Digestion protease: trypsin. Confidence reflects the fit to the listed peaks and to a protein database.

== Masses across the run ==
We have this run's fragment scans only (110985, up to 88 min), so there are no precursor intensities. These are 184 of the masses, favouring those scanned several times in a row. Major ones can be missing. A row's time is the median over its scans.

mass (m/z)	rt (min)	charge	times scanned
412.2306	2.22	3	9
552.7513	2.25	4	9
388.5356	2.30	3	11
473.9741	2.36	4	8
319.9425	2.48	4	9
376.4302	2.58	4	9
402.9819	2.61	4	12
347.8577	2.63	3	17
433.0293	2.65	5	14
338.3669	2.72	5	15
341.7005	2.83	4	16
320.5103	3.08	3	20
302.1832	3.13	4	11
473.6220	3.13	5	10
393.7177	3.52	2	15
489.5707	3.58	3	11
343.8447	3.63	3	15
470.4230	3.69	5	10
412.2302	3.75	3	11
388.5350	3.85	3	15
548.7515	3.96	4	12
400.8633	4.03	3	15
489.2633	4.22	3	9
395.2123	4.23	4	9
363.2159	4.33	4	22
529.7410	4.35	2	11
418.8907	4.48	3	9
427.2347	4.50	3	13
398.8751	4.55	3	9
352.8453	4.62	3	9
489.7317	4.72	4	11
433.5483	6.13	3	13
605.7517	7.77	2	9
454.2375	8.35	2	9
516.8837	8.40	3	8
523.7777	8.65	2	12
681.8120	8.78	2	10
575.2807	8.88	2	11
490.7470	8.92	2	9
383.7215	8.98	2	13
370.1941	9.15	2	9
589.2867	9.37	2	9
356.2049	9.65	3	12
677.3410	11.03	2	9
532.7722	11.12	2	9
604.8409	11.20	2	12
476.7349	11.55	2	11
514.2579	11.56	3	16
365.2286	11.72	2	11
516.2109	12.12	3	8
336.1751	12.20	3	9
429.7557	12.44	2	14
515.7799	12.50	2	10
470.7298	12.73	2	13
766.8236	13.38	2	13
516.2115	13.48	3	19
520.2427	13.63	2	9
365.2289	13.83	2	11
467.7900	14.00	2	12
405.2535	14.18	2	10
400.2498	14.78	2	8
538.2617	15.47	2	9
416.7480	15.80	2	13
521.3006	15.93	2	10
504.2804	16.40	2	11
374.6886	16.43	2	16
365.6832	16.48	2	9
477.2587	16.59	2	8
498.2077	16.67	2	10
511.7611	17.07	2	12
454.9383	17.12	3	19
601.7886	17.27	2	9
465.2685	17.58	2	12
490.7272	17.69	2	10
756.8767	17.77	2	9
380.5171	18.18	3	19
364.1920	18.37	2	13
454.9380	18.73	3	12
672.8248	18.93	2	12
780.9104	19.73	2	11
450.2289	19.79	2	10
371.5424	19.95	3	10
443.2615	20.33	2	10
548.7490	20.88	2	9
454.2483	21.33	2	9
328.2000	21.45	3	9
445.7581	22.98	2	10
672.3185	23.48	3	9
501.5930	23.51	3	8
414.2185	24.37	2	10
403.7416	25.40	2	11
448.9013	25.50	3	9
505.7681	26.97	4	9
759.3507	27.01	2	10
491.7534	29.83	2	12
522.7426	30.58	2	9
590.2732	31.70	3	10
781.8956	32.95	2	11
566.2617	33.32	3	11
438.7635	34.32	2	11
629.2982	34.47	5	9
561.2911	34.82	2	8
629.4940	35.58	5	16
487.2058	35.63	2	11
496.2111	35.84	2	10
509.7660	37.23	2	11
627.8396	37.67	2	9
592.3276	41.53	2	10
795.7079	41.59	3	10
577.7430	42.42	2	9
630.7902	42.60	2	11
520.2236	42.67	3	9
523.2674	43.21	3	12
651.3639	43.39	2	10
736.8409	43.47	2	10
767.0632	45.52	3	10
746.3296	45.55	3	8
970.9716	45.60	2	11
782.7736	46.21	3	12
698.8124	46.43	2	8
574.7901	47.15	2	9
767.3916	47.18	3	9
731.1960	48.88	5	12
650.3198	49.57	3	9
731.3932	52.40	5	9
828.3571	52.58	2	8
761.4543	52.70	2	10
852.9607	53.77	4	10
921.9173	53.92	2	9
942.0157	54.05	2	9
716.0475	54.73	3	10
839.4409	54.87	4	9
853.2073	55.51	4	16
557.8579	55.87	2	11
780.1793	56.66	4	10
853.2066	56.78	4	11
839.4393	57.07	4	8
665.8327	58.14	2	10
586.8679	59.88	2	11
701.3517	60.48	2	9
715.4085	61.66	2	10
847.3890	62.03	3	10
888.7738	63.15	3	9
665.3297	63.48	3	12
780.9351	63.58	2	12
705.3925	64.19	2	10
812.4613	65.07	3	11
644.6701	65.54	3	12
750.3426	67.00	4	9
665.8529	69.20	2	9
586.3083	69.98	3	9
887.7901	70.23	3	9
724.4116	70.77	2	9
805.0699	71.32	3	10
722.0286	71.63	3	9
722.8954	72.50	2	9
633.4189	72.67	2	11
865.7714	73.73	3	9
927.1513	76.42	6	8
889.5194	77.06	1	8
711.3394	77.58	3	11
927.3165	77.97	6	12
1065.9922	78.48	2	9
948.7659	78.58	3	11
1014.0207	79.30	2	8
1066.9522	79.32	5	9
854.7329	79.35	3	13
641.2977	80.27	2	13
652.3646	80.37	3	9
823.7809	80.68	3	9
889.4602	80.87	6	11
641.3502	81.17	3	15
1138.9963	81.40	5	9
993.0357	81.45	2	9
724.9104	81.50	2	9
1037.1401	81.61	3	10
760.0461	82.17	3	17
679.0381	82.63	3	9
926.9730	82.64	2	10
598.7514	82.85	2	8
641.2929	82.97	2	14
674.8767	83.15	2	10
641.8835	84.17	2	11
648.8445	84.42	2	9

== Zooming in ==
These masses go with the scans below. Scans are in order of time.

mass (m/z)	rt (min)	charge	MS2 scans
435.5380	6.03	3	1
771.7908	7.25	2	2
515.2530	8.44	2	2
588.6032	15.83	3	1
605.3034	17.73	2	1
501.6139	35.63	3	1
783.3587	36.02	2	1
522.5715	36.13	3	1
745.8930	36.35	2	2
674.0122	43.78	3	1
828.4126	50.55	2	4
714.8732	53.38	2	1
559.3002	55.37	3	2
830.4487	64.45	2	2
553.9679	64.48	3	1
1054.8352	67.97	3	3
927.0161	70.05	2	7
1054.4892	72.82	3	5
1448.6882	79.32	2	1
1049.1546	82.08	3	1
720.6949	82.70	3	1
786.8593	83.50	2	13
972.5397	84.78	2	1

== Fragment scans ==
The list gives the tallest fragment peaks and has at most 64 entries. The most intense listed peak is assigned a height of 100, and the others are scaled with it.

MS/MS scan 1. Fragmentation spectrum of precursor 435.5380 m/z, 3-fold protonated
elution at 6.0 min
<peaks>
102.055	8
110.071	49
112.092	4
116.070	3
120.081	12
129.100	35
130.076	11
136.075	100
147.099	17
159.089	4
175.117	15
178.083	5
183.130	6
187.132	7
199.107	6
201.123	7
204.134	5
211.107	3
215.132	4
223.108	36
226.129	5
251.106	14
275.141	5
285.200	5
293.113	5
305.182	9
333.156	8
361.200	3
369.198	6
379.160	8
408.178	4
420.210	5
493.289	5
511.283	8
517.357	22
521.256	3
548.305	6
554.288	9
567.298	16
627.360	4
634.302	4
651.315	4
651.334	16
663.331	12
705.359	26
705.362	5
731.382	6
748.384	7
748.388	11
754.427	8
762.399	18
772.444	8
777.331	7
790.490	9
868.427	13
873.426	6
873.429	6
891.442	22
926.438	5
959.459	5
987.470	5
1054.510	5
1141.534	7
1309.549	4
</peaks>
Top candidate: YSYEVDKDTGK (0.99)
Assigned peaks:
204.134 y2
305.182 y3
420.210 y4
548.305 y5
663.331 y6
762.399 y7
891.442 y8
1054.510 y9
1141.534 y10
251.106 b2
873.429 y8-H2O
223.108 a2
102.055 imm E
136.075 imm Y

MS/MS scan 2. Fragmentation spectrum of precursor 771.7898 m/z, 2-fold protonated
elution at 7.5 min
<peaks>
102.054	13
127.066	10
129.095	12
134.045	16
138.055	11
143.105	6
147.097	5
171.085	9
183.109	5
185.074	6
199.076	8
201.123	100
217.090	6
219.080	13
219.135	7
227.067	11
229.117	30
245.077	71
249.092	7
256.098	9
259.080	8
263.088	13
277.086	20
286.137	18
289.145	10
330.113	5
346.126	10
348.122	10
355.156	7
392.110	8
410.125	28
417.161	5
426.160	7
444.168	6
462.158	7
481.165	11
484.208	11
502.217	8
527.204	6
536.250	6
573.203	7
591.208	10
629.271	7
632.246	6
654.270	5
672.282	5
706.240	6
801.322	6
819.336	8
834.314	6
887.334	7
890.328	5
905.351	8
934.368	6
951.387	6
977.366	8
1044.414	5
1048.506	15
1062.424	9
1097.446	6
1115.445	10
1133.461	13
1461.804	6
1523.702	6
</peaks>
Top candidate: DIGSESTEDQAM(+15.99)ED (0.99)
Assigned peaks:
134.045 y1
263.088 y2
410.125 y3
481.165 y4
229.117 b2
286.137 b3
502.217 b5
819.336 b8
934.368 b9
1062.424 b10
1133.461 b11
245.077 y2-H2O
346.126 y3-CH4SO
392.110 y3-H2O
417.161 y4-CH4SO
591.208 y5-H2O
706.240 y6-H2O
977.366 y9-CH4SO
355.156 b4-H2O
484.208 b5-H2O
672.282 b7-H2O
801.322 b8-H2O
1044.414 b10-H2O
1115.445 b11-H2O
201.123 a2
219.080 internal AM(+15.99)
249.092 internal M(+15.99)E-CO
277.086 internal M(+15.99)E
330.113 internal AM(+15.99)E-H2O
348.122 internal AM(+15.99)E
102.054 imm E

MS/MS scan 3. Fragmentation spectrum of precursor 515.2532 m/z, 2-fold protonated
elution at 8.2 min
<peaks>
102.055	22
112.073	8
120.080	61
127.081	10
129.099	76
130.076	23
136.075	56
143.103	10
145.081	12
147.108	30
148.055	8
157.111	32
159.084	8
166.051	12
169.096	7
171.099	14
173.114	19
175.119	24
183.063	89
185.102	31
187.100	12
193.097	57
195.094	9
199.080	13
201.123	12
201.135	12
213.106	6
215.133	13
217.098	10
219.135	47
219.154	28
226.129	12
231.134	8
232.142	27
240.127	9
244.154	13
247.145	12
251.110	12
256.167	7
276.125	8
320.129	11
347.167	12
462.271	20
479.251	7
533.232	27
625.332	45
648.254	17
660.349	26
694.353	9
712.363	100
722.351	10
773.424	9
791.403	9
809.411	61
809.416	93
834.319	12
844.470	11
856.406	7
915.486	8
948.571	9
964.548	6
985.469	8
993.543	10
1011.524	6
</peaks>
Top candidate: GYPSYSTVR (0.99)
Assigned peaks:
175.119 y1
462.271 y4
625.332 y5
712.363 y6
809.416 y7
694.353 y6-H2O
791.403 y7-H2O
193.097 a2
136.075 imm Y

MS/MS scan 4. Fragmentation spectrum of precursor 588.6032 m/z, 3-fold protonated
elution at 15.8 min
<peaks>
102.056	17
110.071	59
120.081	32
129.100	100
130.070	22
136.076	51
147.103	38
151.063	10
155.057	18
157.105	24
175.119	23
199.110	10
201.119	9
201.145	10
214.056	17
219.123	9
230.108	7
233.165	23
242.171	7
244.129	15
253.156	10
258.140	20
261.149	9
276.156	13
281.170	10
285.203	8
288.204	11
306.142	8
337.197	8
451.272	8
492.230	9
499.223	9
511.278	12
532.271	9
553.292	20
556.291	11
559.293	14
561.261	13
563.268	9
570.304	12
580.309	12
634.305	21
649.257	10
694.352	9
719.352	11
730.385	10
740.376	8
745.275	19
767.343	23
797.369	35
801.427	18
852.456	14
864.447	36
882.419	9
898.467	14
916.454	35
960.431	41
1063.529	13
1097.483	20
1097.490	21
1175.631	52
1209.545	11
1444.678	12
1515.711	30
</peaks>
Top candidate: TM(+15.99)AAYLHYYAASEEK (0.99)
Assigned peaks:
276.156 y2
492.230 y4
563.268 y5
634.305 y6
797.369 y7
960.431 y8
1097.490 y9
1444.678 y12
1515.711 y13
130.070 y2-NH3²⁺
740.376 b7-CH4SO
102.056 imm E
110.071 imm H
136.076 imm Y

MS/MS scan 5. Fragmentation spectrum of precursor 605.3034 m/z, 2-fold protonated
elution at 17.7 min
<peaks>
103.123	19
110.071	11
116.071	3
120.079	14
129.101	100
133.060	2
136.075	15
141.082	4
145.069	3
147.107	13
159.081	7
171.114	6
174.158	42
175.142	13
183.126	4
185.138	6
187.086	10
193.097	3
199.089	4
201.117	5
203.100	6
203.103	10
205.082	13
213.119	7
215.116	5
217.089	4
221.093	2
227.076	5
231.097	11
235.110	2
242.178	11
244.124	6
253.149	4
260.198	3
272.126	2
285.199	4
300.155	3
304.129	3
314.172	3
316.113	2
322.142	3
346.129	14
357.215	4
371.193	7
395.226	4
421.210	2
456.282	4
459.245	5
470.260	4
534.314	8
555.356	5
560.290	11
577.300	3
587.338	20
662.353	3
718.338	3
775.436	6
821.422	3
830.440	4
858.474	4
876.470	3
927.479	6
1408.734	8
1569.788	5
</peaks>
Top candidate: LKDVVGYTEDA (0.90)
Assigned peaks:
205.082 y2
357.215 b3
456.282 b4
555.356 b5
775.436 b7
316.113 y3-H2O
858.474 b8-H2O
136.075 imm Y

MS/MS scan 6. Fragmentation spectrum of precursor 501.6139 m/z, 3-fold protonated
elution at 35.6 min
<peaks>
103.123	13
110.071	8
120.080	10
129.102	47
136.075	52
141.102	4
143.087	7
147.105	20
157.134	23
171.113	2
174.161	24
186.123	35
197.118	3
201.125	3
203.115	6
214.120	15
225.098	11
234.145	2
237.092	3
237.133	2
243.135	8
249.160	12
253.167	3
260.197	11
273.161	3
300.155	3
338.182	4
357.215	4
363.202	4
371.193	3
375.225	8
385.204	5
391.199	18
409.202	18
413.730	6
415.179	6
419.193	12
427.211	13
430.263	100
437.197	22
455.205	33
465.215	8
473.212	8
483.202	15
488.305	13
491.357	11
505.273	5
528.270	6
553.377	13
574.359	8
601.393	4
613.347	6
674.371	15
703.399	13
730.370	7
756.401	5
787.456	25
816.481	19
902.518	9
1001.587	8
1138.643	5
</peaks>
Top candidate: YLSHVEATILEVK isolated at M+1 (0.95)
Assigned peaks:
375.225 y3
488.305 y4
601.393 y5
902.518 y8
1001.587 y9
1138.643 y10
613.347 y11²⁺
129.102 y1-H2O
357.215 y3-H2O
249.160 a2
110.071 imm H
136.075 imm Y

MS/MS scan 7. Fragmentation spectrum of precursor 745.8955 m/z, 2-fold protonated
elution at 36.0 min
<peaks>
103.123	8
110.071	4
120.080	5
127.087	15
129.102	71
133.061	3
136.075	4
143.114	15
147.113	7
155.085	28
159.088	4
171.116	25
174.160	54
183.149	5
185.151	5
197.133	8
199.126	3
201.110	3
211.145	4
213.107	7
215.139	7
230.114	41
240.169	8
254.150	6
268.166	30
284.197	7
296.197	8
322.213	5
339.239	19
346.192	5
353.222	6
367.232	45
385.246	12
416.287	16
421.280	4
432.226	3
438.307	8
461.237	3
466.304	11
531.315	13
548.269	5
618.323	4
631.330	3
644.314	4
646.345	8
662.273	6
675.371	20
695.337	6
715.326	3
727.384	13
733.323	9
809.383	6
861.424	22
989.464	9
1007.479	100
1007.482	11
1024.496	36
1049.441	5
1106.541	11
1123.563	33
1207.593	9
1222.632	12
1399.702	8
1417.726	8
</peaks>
Top candidate: AVLTVPTNFSDAQK (0.99)
Assigned peaks:
147.113 y1
461.237 y4
548.269 y5
695.337 y6
809.383 y7
1007.479 y9
1106.541 y10
1207.593 y11
171.116 b2
284.197 b3
385.246 b4
129.102 y1-H2O
989.464 y9-H2O
367.232 b4-H2O
466.304 b5-H2O
120.080 imm F

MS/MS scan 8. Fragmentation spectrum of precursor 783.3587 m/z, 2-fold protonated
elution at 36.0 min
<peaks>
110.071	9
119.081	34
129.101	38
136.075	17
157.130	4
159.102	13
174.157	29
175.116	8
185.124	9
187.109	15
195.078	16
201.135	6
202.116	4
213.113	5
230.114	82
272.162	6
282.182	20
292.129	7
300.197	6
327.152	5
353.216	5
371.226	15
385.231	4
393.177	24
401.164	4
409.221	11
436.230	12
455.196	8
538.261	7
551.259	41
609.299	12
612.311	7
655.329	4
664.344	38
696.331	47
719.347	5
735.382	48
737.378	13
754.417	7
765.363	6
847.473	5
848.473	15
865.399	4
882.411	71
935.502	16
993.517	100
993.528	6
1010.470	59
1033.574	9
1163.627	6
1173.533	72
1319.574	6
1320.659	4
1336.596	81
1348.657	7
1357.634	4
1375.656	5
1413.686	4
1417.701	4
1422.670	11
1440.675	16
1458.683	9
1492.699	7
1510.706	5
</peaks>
Top candidate: TQYYQWSAESFR (0.90)
Assigned peaks:
409.221 y3
538.261 y4
609.299 y5
696.331 y6
882.411 y7
1010.470 y8
1173.533 y9
1336.596 y10
230.114 b2
393.177 b3
1319.574 y10-NH3
202.116 a2
292.129 internal QY
455.196 internal QYY
136.075 imm Y

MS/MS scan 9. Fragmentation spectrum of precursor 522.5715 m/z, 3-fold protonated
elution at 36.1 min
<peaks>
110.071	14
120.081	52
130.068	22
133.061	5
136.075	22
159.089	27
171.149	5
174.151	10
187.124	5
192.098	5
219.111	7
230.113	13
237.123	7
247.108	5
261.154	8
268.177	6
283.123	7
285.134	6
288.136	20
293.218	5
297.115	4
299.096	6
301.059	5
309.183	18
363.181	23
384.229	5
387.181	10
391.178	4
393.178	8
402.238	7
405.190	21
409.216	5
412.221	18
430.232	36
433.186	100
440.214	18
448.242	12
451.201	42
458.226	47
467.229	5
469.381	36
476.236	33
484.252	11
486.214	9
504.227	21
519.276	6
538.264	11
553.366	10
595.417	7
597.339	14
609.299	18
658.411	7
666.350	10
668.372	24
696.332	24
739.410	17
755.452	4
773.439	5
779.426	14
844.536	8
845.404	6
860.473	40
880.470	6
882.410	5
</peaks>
Same neutral mass as scan 8, in a different charge state and at about the same time. The peaks in common include that scan's b2, b3, y3, y4, y5, y6 and y7.
Top candidate: TQYYQWSAESFR (0.99)
Assigned peaks:
409.216 y3
538.264 y4
609.299 y5
696.332 y6
882.410 y7
230.113 b2
393.178 b3
120.081 imm F
136.075 imm Y

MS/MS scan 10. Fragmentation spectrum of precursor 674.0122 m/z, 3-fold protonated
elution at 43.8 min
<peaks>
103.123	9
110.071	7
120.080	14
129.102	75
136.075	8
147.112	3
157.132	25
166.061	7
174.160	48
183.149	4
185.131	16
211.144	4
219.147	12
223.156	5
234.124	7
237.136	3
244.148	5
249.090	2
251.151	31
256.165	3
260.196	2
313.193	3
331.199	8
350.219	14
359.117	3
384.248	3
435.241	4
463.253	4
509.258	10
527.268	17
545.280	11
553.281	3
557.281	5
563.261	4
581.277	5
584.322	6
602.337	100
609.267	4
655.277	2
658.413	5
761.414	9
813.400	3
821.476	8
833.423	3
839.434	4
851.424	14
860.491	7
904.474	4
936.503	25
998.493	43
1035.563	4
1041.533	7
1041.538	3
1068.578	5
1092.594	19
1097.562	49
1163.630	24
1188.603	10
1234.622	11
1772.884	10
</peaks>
Top candidate: VFNEDLLFHDQVSSQLK isolated at M+1 (0.85)
Assigned peaks:
147.112 y1
260.196 y2
331.199 y6²⁺
904.474 y8
1041.533 y9
1188.603 y10
1772.884 y15
129.102 y1-H2O
219.147 a2
110.071 imm H
120.080 imm F

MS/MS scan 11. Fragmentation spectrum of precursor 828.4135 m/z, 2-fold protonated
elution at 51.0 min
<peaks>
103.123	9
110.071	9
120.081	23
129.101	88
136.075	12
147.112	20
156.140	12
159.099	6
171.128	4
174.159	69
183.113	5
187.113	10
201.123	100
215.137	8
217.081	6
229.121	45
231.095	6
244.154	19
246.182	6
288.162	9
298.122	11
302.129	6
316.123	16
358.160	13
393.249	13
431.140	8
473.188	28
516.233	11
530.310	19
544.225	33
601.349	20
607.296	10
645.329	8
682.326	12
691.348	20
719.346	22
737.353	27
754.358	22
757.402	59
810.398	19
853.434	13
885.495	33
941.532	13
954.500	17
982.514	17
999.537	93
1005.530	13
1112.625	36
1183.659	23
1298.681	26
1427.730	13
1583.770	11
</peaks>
Top candidate: DIEDAINGNIAHFVK (0.90)
Assigned peaks:
147.112 y1
246.182 y2
393.249 y3
530.310 y4
601.349 y5
885.495 y8
999.537 y9
1112.625 y10
1183.659 y11
1298.681 y12
1427.730 y13
229.121 b2
358.160 b3
473.188 b4
544.225 b5
129.101 y1-H2O
982.514 y9-NH3
201.123 a2
516.233 a5
110.071 imm H
120.081 imm F

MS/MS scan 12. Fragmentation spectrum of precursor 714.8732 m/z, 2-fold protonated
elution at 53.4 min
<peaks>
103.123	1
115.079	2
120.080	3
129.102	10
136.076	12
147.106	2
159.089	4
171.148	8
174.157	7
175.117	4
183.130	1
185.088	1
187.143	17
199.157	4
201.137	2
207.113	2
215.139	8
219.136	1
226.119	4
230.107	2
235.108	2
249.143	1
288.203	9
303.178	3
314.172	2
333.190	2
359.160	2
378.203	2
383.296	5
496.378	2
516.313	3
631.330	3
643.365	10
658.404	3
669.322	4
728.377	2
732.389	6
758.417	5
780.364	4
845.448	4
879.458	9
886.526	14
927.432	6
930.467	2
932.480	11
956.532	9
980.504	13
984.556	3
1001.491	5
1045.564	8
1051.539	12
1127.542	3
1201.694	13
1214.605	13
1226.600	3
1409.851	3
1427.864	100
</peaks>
Top candidate: TLYATFTDLDIR (0.99)
Assigned peaks:
175.117 y1
288.203 y2
516.313 y4
732.389 y6
879.458 y7
980.504 y8
1051.539 y9
1214.605 y10
215.139 b2
378.203 b3
187.143 a2
120.080 imm F
136.076 imm Y

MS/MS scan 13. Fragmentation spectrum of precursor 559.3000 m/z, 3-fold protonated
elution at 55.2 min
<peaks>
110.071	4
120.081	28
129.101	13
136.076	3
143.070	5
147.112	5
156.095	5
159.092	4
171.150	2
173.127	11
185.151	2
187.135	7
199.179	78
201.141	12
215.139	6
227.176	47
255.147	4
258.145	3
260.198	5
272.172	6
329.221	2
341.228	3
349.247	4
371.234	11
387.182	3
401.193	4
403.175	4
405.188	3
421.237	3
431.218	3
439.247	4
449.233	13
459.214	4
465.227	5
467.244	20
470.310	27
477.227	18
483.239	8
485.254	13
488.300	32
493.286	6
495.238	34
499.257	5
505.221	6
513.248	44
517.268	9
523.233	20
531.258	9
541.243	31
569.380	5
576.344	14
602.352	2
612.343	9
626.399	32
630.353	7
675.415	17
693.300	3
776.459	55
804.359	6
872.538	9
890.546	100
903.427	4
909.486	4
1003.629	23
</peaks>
Top candidate: SLGVGM(+15.99)AGDVFGVVVPR (0.95)
Assigned peaks:
272.172 y2
470.310 y4
569.380 y5
626.399 y6
872.538 y8
258.145 b3
804.359 b9
903.427 b10
255.147 y2-NH3
173.127 a2
120.081 imm F

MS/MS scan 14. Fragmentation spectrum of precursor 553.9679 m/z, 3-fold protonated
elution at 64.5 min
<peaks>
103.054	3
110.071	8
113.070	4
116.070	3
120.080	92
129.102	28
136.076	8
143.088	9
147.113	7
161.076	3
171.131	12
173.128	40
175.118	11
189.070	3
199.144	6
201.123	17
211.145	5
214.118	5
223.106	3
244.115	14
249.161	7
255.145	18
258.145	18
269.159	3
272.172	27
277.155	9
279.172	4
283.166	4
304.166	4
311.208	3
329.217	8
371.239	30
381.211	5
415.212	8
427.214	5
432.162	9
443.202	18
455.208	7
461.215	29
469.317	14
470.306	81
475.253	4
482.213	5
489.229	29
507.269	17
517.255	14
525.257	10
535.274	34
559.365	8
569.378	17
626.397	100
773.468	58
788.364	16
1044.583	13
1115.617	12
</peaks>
Compared with scan 13, this peptide measures about 16.00 Da lighter. The peaks in common include scan 13's b3, y2, y4, y5 and y6. Moved by the same mass: that scan's b9 to 788.364.
Top candidate: SLGVGMAGDVFGVVVPR (0.99)
Assigned peaks:
175.118 y1
272.172 y2
371.239 y3
470.306 y4
569.378 y5
626.397 y6
773.468 y7
1044.583 y10
1115.617 y11
201.123 b2
258.145 b3
788.364 b9
255.145 y2-NH3
173.128 a2
161.076 internal GM-CO
189.070 internal GM
199.144 internal VV
214.118 internal GVG
304.166 internal VFG
120.080 imm F

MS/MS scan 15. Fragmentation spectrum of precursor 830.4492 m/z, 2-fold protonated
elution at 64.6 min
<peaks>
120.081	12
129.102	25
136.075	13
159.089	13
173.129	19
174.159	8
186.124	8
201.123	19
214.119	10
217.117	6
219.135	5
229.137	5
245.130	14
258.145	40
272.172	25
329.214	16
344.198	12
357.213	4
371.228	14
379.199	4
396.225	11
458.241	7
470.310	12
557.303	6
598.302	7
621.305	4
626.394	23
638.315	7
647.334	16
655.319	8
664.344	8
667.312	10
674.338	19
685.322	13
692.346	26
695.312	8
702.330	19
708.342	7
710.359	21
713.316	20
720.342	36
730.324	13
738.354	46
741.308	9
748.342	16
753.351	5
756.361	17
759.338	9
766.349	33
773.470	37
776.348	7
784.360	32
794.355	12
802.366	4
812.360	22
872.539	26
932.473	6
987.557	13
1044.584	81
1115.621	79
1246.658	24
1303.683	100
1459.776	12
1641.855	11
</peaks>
Same neutral mass as scan 14, at another charge and at about the same time. Recurring here: that scan's b2, b3, y2, y4, y6, y7, y10 and y11.
Top candidate: SLGVGMAGDVFGVVVPR (0.99)
Assigned peaks:
272.172 y2
470.310 y4
626.394 y6
773.470 y7
872.539 y8
987.557 y9
1044.584 y10
1115.621 y11
1246.658 y12
1303.683 y13
1459.776 y15
201.123 b2
258.145 b3
357.213 b4
396.225 b5-H2O
598.302 b7-H2O
655.319 b8-H2O
173.129 a2
214.119 internal GVG
120.081 imm F

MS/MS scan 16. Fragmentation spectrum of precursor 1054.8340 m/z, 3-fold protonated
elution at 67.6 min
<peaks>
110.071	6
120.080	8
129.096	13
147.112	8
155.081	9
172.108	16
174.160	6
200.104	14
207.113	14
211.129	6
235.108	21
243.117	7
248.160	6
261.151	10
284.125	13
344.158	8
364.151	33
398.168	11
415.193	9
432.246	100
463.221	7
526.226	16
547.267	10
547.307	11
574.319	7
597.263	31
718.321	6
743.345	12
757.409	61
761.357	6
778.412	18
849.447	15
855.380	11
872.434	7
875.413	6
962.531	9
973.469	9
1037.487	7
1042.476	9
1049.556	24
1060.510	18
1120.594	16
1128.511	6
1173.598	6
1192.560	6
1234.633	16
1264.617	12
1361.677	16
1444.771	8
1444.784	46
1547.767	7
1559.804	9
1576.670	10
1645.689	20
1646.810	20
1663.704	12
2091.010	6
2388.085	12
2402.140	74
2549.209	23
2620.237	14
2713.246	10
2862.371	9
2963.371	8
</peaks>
Top candidate: QATGGQAFPQMVFDHWSTLSTDPLDPSTK (0.99)
Assigned peaks:
147.112 y1
248.160 y2
432.246 y4
547.267 y5
757.409 y7
872.434 y8
973.469 y9
1060.510 y10
1173.598 y11
1361.677 y13
1547.767 y14
2402.140 y21
2549.209 y22
2620.237 y23
2862.371 y26
2963.371 y27
200.104 b2
415.193 b5
761.357 b8
1192.560 y21-H2O²⁺
284.125 b3-NH3
398.168 b5-NH3
526.226 b6-NH3
597.263 b7-NH3
743.345 b8-H2O
2388.085 b22-H2O
2713.246 b25-H2O
172.108 a2
344.158 internal TGGQ
718.321 internal PQMVFD
110.071 imm H
120.080 imm F

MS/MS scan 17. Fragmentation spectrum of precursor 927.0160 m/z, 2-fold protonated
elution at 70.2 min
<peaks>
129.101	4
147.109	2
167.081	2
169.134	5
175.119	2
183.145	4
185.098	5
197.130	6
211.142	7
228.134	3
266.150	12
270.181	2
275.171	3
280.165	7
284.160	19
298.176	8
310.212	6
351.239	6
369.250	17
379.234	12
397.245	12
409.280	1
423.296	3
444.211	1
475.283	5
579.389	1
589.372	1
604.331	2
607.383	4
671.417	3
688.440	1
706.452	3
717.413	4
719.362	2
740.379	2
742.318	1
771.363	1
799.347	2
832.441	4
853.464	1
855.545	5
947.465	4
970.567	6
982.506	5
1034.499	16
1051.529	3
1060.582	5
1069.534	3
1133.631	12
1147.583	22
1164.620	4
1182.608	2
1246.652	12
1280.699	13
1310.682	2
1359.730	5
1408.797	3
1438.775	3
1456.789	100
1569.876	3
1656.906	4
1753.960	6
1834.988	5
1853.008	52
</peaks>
Top candidate: VPSIPLVLSDDLESIQK (0.99)
Assigned peaks:
275.171 y2
475.283 y4
604.331 y5
717.413 y6
832.441 y7
947.465 y8
1034.499 y9
1147.583 y10
1246.652 y11
1359.730 y12
1456.789 y13
1569.876 y14
1656.906 y15
1753.960 y16
197.130 b2
284.160 b3
397.245 b4
607.383 b6
706.452 b7
129.101 y1-H2O
1438.775 y13-H2O
266.150 b3-H2O
379.234 b4-H2O
589.372 b6-H2O
688.440 b7-H2O
169.134 a2
369.250 a4
579.389 a6
211.142 internal IP
280.165 internal PSI-H2O
298.176 internal PSI
310.212 internal PLV
423.296 internal IPLV

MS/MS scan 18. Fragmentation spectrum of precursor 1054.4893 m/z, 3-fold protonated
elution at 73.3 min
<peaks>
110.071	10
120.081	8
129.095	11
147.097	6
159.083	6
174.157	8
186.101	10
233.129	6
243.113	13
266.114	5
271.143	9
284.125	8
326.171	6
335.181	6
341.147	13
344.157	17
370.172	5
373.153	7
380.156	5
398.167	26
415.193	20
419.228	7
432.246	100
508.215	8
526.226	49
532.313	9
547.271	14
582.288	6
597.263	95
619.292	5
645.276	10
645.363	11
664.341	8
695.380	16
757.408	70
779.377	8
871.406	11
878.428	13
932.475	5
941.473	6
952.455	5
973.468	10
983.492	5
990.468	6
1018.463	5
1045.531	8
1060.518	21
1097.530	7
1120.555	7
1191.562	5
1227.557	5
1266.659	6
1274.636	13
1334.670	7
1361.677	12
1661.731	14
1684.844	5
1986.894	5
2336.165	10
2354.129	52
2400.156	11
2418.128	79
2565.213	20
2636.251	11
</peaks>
Relative to scan 16, the neutral mass is about 1.03 Da lighter. The peaks in common include that scan's y4, y5, y7, y10 and y13.
Top candidate: (-17.03)-QATGGQAFPQM(+15.99)VFDHWSTLSTDPLDPSTK (0.99)
Assigned peaks:
432.246 y4
547.271 y5
757.408 y7
1060.518 y10
1274.636 y12
1361.677 y13
2418.128 y21
2565.213 y22
2636.251 y23
284.125 b3
341.147 b4
398.167 b5
526.226 b6
597.263 b7
2354.129 y21-CH4SO
266.114 b3-H2O
380.156 b5-H2O
508.215 b6-H2O
370.172 a5
326.171 internal DPL
344.157 internal TGGQ
373.153 internal PQM(+15.99)
619.292 internal PQM(+15.99)VF
110.071 imm H
120.081 imm F

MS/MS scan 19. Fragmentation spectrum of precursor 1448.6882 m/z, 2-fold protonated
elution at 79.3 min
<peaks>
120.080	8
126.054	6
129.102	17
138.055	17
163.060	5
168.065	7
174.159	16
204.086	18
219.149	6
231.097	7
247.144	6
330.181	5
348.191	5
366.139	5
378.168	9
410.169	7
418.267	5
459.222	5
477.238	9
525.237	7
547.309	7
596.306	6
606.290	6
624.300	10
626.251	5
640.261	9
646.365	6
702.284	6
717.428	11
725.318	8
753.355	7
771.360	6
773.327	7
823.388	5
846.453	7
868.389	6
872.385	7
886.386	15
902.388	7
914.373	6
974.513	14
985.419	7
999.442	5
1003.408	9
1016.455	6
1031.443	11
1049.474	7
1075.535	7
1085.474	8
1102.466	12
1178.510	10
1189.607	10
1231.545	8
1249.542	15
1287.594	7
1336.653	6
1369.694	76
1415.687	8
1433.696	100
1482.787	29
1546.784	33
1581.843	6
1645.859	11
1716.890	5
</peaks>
Top candidate: FVTEFFDYEAVLPM(+15.99)NTGAEAVESALK isolated at M+2 (0.80) or FVTEFFDYEAVLP(+15.99)MNTGAEAVESALK isolated at M+2 (0.10)
Assigned peaks (best match):
418.267 y4
547.309 y5
646.365 y6
717.428 y7
846.453 y8
974.513 y10
1189.607 y12
1336.653 y13
1433.696 y14
1546.784 y15
1645.859 y16
1716.890 y17
247.144 b2
348.191 b3
477.238 b4
624.300 b5
771.360 b6
886.386 b7
1049.474 b8
1178.510 b9
1249.542 b10
129.102 y1-H2O
1369.694 y14-CH4SO
1415.687 y14-H2O
1482.787 y15-CH4SO
1581.843 y16-CH4SO
330.181 b3-H2O
459.222 b4-H2O
606.290 b5-H2O
753.355 b6-H2O
868.389 b7-H2O
1031.443 b8-H2O
1231.545 b10-H2O
219.149 a2
596.306 a5
231.097 internal TE
378.168 internal TEF
410.169 internal FFD
525.237 internal TEFF
120.080 imm F

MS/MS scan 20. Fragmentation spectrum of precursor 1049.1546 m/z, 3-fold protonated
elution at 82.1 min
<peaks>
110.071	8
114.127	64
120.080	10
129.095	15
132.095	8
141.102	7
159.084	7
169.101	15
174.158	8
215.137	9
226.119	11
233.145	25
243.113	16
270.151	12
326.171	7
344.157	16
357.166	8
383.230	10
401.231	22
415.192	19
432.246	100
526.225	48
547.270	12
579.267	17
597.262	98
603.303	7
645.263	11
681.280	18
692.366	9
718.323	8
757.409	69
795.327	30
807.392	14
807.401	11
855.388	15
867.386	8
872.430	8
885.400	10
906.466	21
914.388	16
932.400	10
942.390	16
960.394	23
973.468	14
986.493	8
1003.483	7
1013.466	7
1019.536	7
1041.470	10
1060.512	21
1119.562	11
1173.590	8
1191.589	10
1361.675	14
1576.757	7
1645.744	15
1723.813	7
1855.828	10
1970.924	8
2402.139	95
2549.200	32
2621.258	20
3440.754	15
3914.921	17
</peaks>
Relative to scan 18, the neutral mass is about 16.00 Da lighter. The peaks in common include that scan's b6, b7, y4, y5, y7, y10 and y13. Moved by the same mass: scan 18's y21 to 2402.139, y22 to 2549.200.
Top candidate: (-17.03)-QATGGQAFPQMVFDHWSTLSTDPLDPSTK (0.90)
Assigned peaks:
432.246 y4
547.270 y5
757.409 y7
872.430 y8
973.468 y9
1060.512 y10
1173.590 y11
1361.675 y13
2402.139 y21
2549.200 y22
526.225 b6
597.262 b7
215.137 internal TL
226.119 internal PQ
326.171 internal DPL
344.157 internal TGGQ
718.323 internal PQMVFD
110.071 imm H
120.080 imm F

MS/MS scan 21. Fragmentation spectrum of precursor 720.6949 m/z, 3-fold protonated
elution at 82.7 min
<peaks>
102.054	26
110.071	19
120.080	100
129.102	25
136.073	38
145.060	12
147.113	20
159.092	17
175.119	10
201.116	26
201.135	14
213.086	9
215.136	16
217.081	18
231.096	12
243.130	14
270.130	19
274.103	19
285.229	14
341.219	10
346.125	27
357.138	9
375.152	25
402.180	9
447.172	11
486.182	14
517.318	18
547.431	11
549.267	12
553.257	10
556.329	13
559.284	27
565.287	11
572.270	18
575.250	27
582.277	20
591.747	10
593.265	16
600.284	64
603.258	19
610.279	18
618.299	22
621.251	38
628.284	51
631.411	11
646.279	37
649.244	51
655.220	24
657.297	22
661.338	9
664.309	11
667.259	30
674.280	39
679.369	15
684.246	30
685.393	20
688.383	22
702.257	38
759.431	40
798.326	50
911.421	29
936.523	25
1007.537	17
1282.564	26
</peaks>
Top candidate: LPENDNDIIETFADLEALK (0.90)
Assigned peaks:
147.113 y1
688.383 y6
759.431 y7
1007.537 y9
798.326 b7
911.421 b8
129.102 y1-H2O
556.329 y5-NH3
102.054 imm E
120.080 imm F

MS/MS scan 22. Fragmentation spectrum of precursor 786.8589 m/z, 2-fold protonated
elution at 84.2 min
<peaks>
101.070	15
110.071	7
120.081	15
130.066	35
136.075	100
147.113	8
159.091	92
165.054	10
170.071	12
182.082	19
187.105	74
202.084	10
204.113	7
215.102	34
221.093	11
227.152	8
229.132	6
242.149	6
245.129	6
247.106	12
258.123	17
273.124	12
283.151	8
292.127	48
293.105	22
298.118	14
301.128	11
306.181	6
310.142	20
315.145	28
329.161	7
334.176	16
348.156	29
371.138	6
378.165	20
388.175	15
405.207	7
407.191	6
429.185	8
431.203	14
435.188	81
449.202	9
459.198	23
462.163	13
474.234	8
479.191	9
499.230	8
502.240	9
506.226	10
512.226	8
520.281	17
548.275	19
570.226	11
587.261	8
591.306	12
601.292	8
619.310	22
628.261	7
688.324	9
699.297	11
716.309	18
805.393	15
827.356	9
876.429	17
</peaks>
Top candidate: unidentified

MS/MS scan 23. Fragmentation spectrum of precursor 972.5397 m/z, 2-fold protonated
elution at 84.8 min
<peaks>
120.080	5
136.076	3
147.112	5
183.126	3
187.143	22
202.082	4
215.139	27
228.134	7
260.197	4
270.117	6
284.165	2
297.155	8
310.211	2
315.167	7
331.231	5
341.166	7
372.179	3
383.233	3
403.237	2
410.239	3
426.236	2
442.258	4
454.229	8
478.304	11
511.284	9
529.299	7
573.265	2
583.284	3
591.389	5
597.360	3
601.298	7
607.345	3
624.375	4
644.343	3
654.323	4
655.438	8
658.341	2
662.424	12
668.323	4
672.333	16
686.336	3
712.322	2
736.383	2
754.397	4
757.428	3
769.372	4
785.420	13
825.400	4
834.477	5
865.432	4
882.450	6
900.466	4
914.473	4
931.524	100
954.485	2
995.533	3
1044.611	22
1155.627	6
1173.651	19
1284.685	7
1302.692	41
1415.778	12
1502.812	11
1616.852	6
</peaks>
Top candidate: TLLNSIEELPGDALFAIK (0.99)
Assigned peaks:
147.112 y1
260.197 y2
331.231 y3
478.304 y4
591.389 y5
662.424 y6
834.477 y8
931.524 y9
1044.611 y10
1173.651 y11
1302.692 y12
1415.778 y13
1502.812 y14
1616.852 y15
215.139 b2
529.299 b5
900.466 b8
1284.685 y12-H2O
310.211 b3-H2O
511.284 b5-H2O
624.375 b6-H2O
754.397 b7-NH3
882.450 b8-H2O
995.533 b9-H2O
187.143 a2
202.082 internal NS
228.134 internal LN
297.155 internal LNS-H2O
315.167 internal LNS
372.179 internal IEE
403.237 internal ALFA
454.229 internal PGDAL
601.298 internal PGDALF
120.080 imm F

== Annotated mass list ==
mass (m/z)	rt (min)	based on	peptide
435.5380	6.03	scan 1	YSYEVDKDTGK
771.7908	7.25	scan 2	DIGSESTEDQAM(+15.99)ED
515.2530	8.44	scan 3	GYPSYSTVR
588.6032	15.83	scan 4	TM(+15.99)AAYLHYYAASEEK
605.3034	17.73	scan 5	LKDVVGYTEDA
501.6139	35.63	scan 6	YLSHVEATILEVK isolated at M+1
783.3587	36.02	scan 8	TQYYQWSAESFR
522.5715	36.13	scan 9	TQYYQWSAESFR
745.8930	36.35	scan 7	AVLTVPTNFSDAQK
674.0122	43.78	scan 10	VFNEDLLFHDQVSSQLK isolated at M+1
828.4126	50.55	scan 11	DIEDAINGNIAHFVK
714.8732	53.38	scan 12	TLYATFTDLDIR
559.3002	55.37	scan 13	SLGVGM(+15.99)AGDVFGVVVPR
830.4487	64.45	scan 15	SLGVGMAGDVFGVVVPR
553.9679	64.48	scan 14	SLGVGMAGDVFGVVVPR
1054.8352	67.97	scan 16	QATGGQAFPQMVFDHWSTLSTDPLDPSTK
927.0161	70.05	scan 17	VPSIPLVLSDDLESIQK
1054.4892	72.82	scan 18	(-17.03)-QATGGQAFPQM(+15.99)VFDHWSTLSTDPLDPSTK
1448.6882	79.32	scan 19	FVTEFFDYEAVLPM(+15.99)NTGAEAVESALK isolated at M+2 (site uncertain)
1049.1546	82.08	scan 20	(-17.03)-QATGGQAFPQMVFDHWSTLSTDPLDPSTK
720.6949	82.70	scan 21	LPENDNDIIETFADLEALK
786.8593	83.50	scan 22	unknown
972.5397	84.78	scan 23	TLLNSIEELPGDALFAIK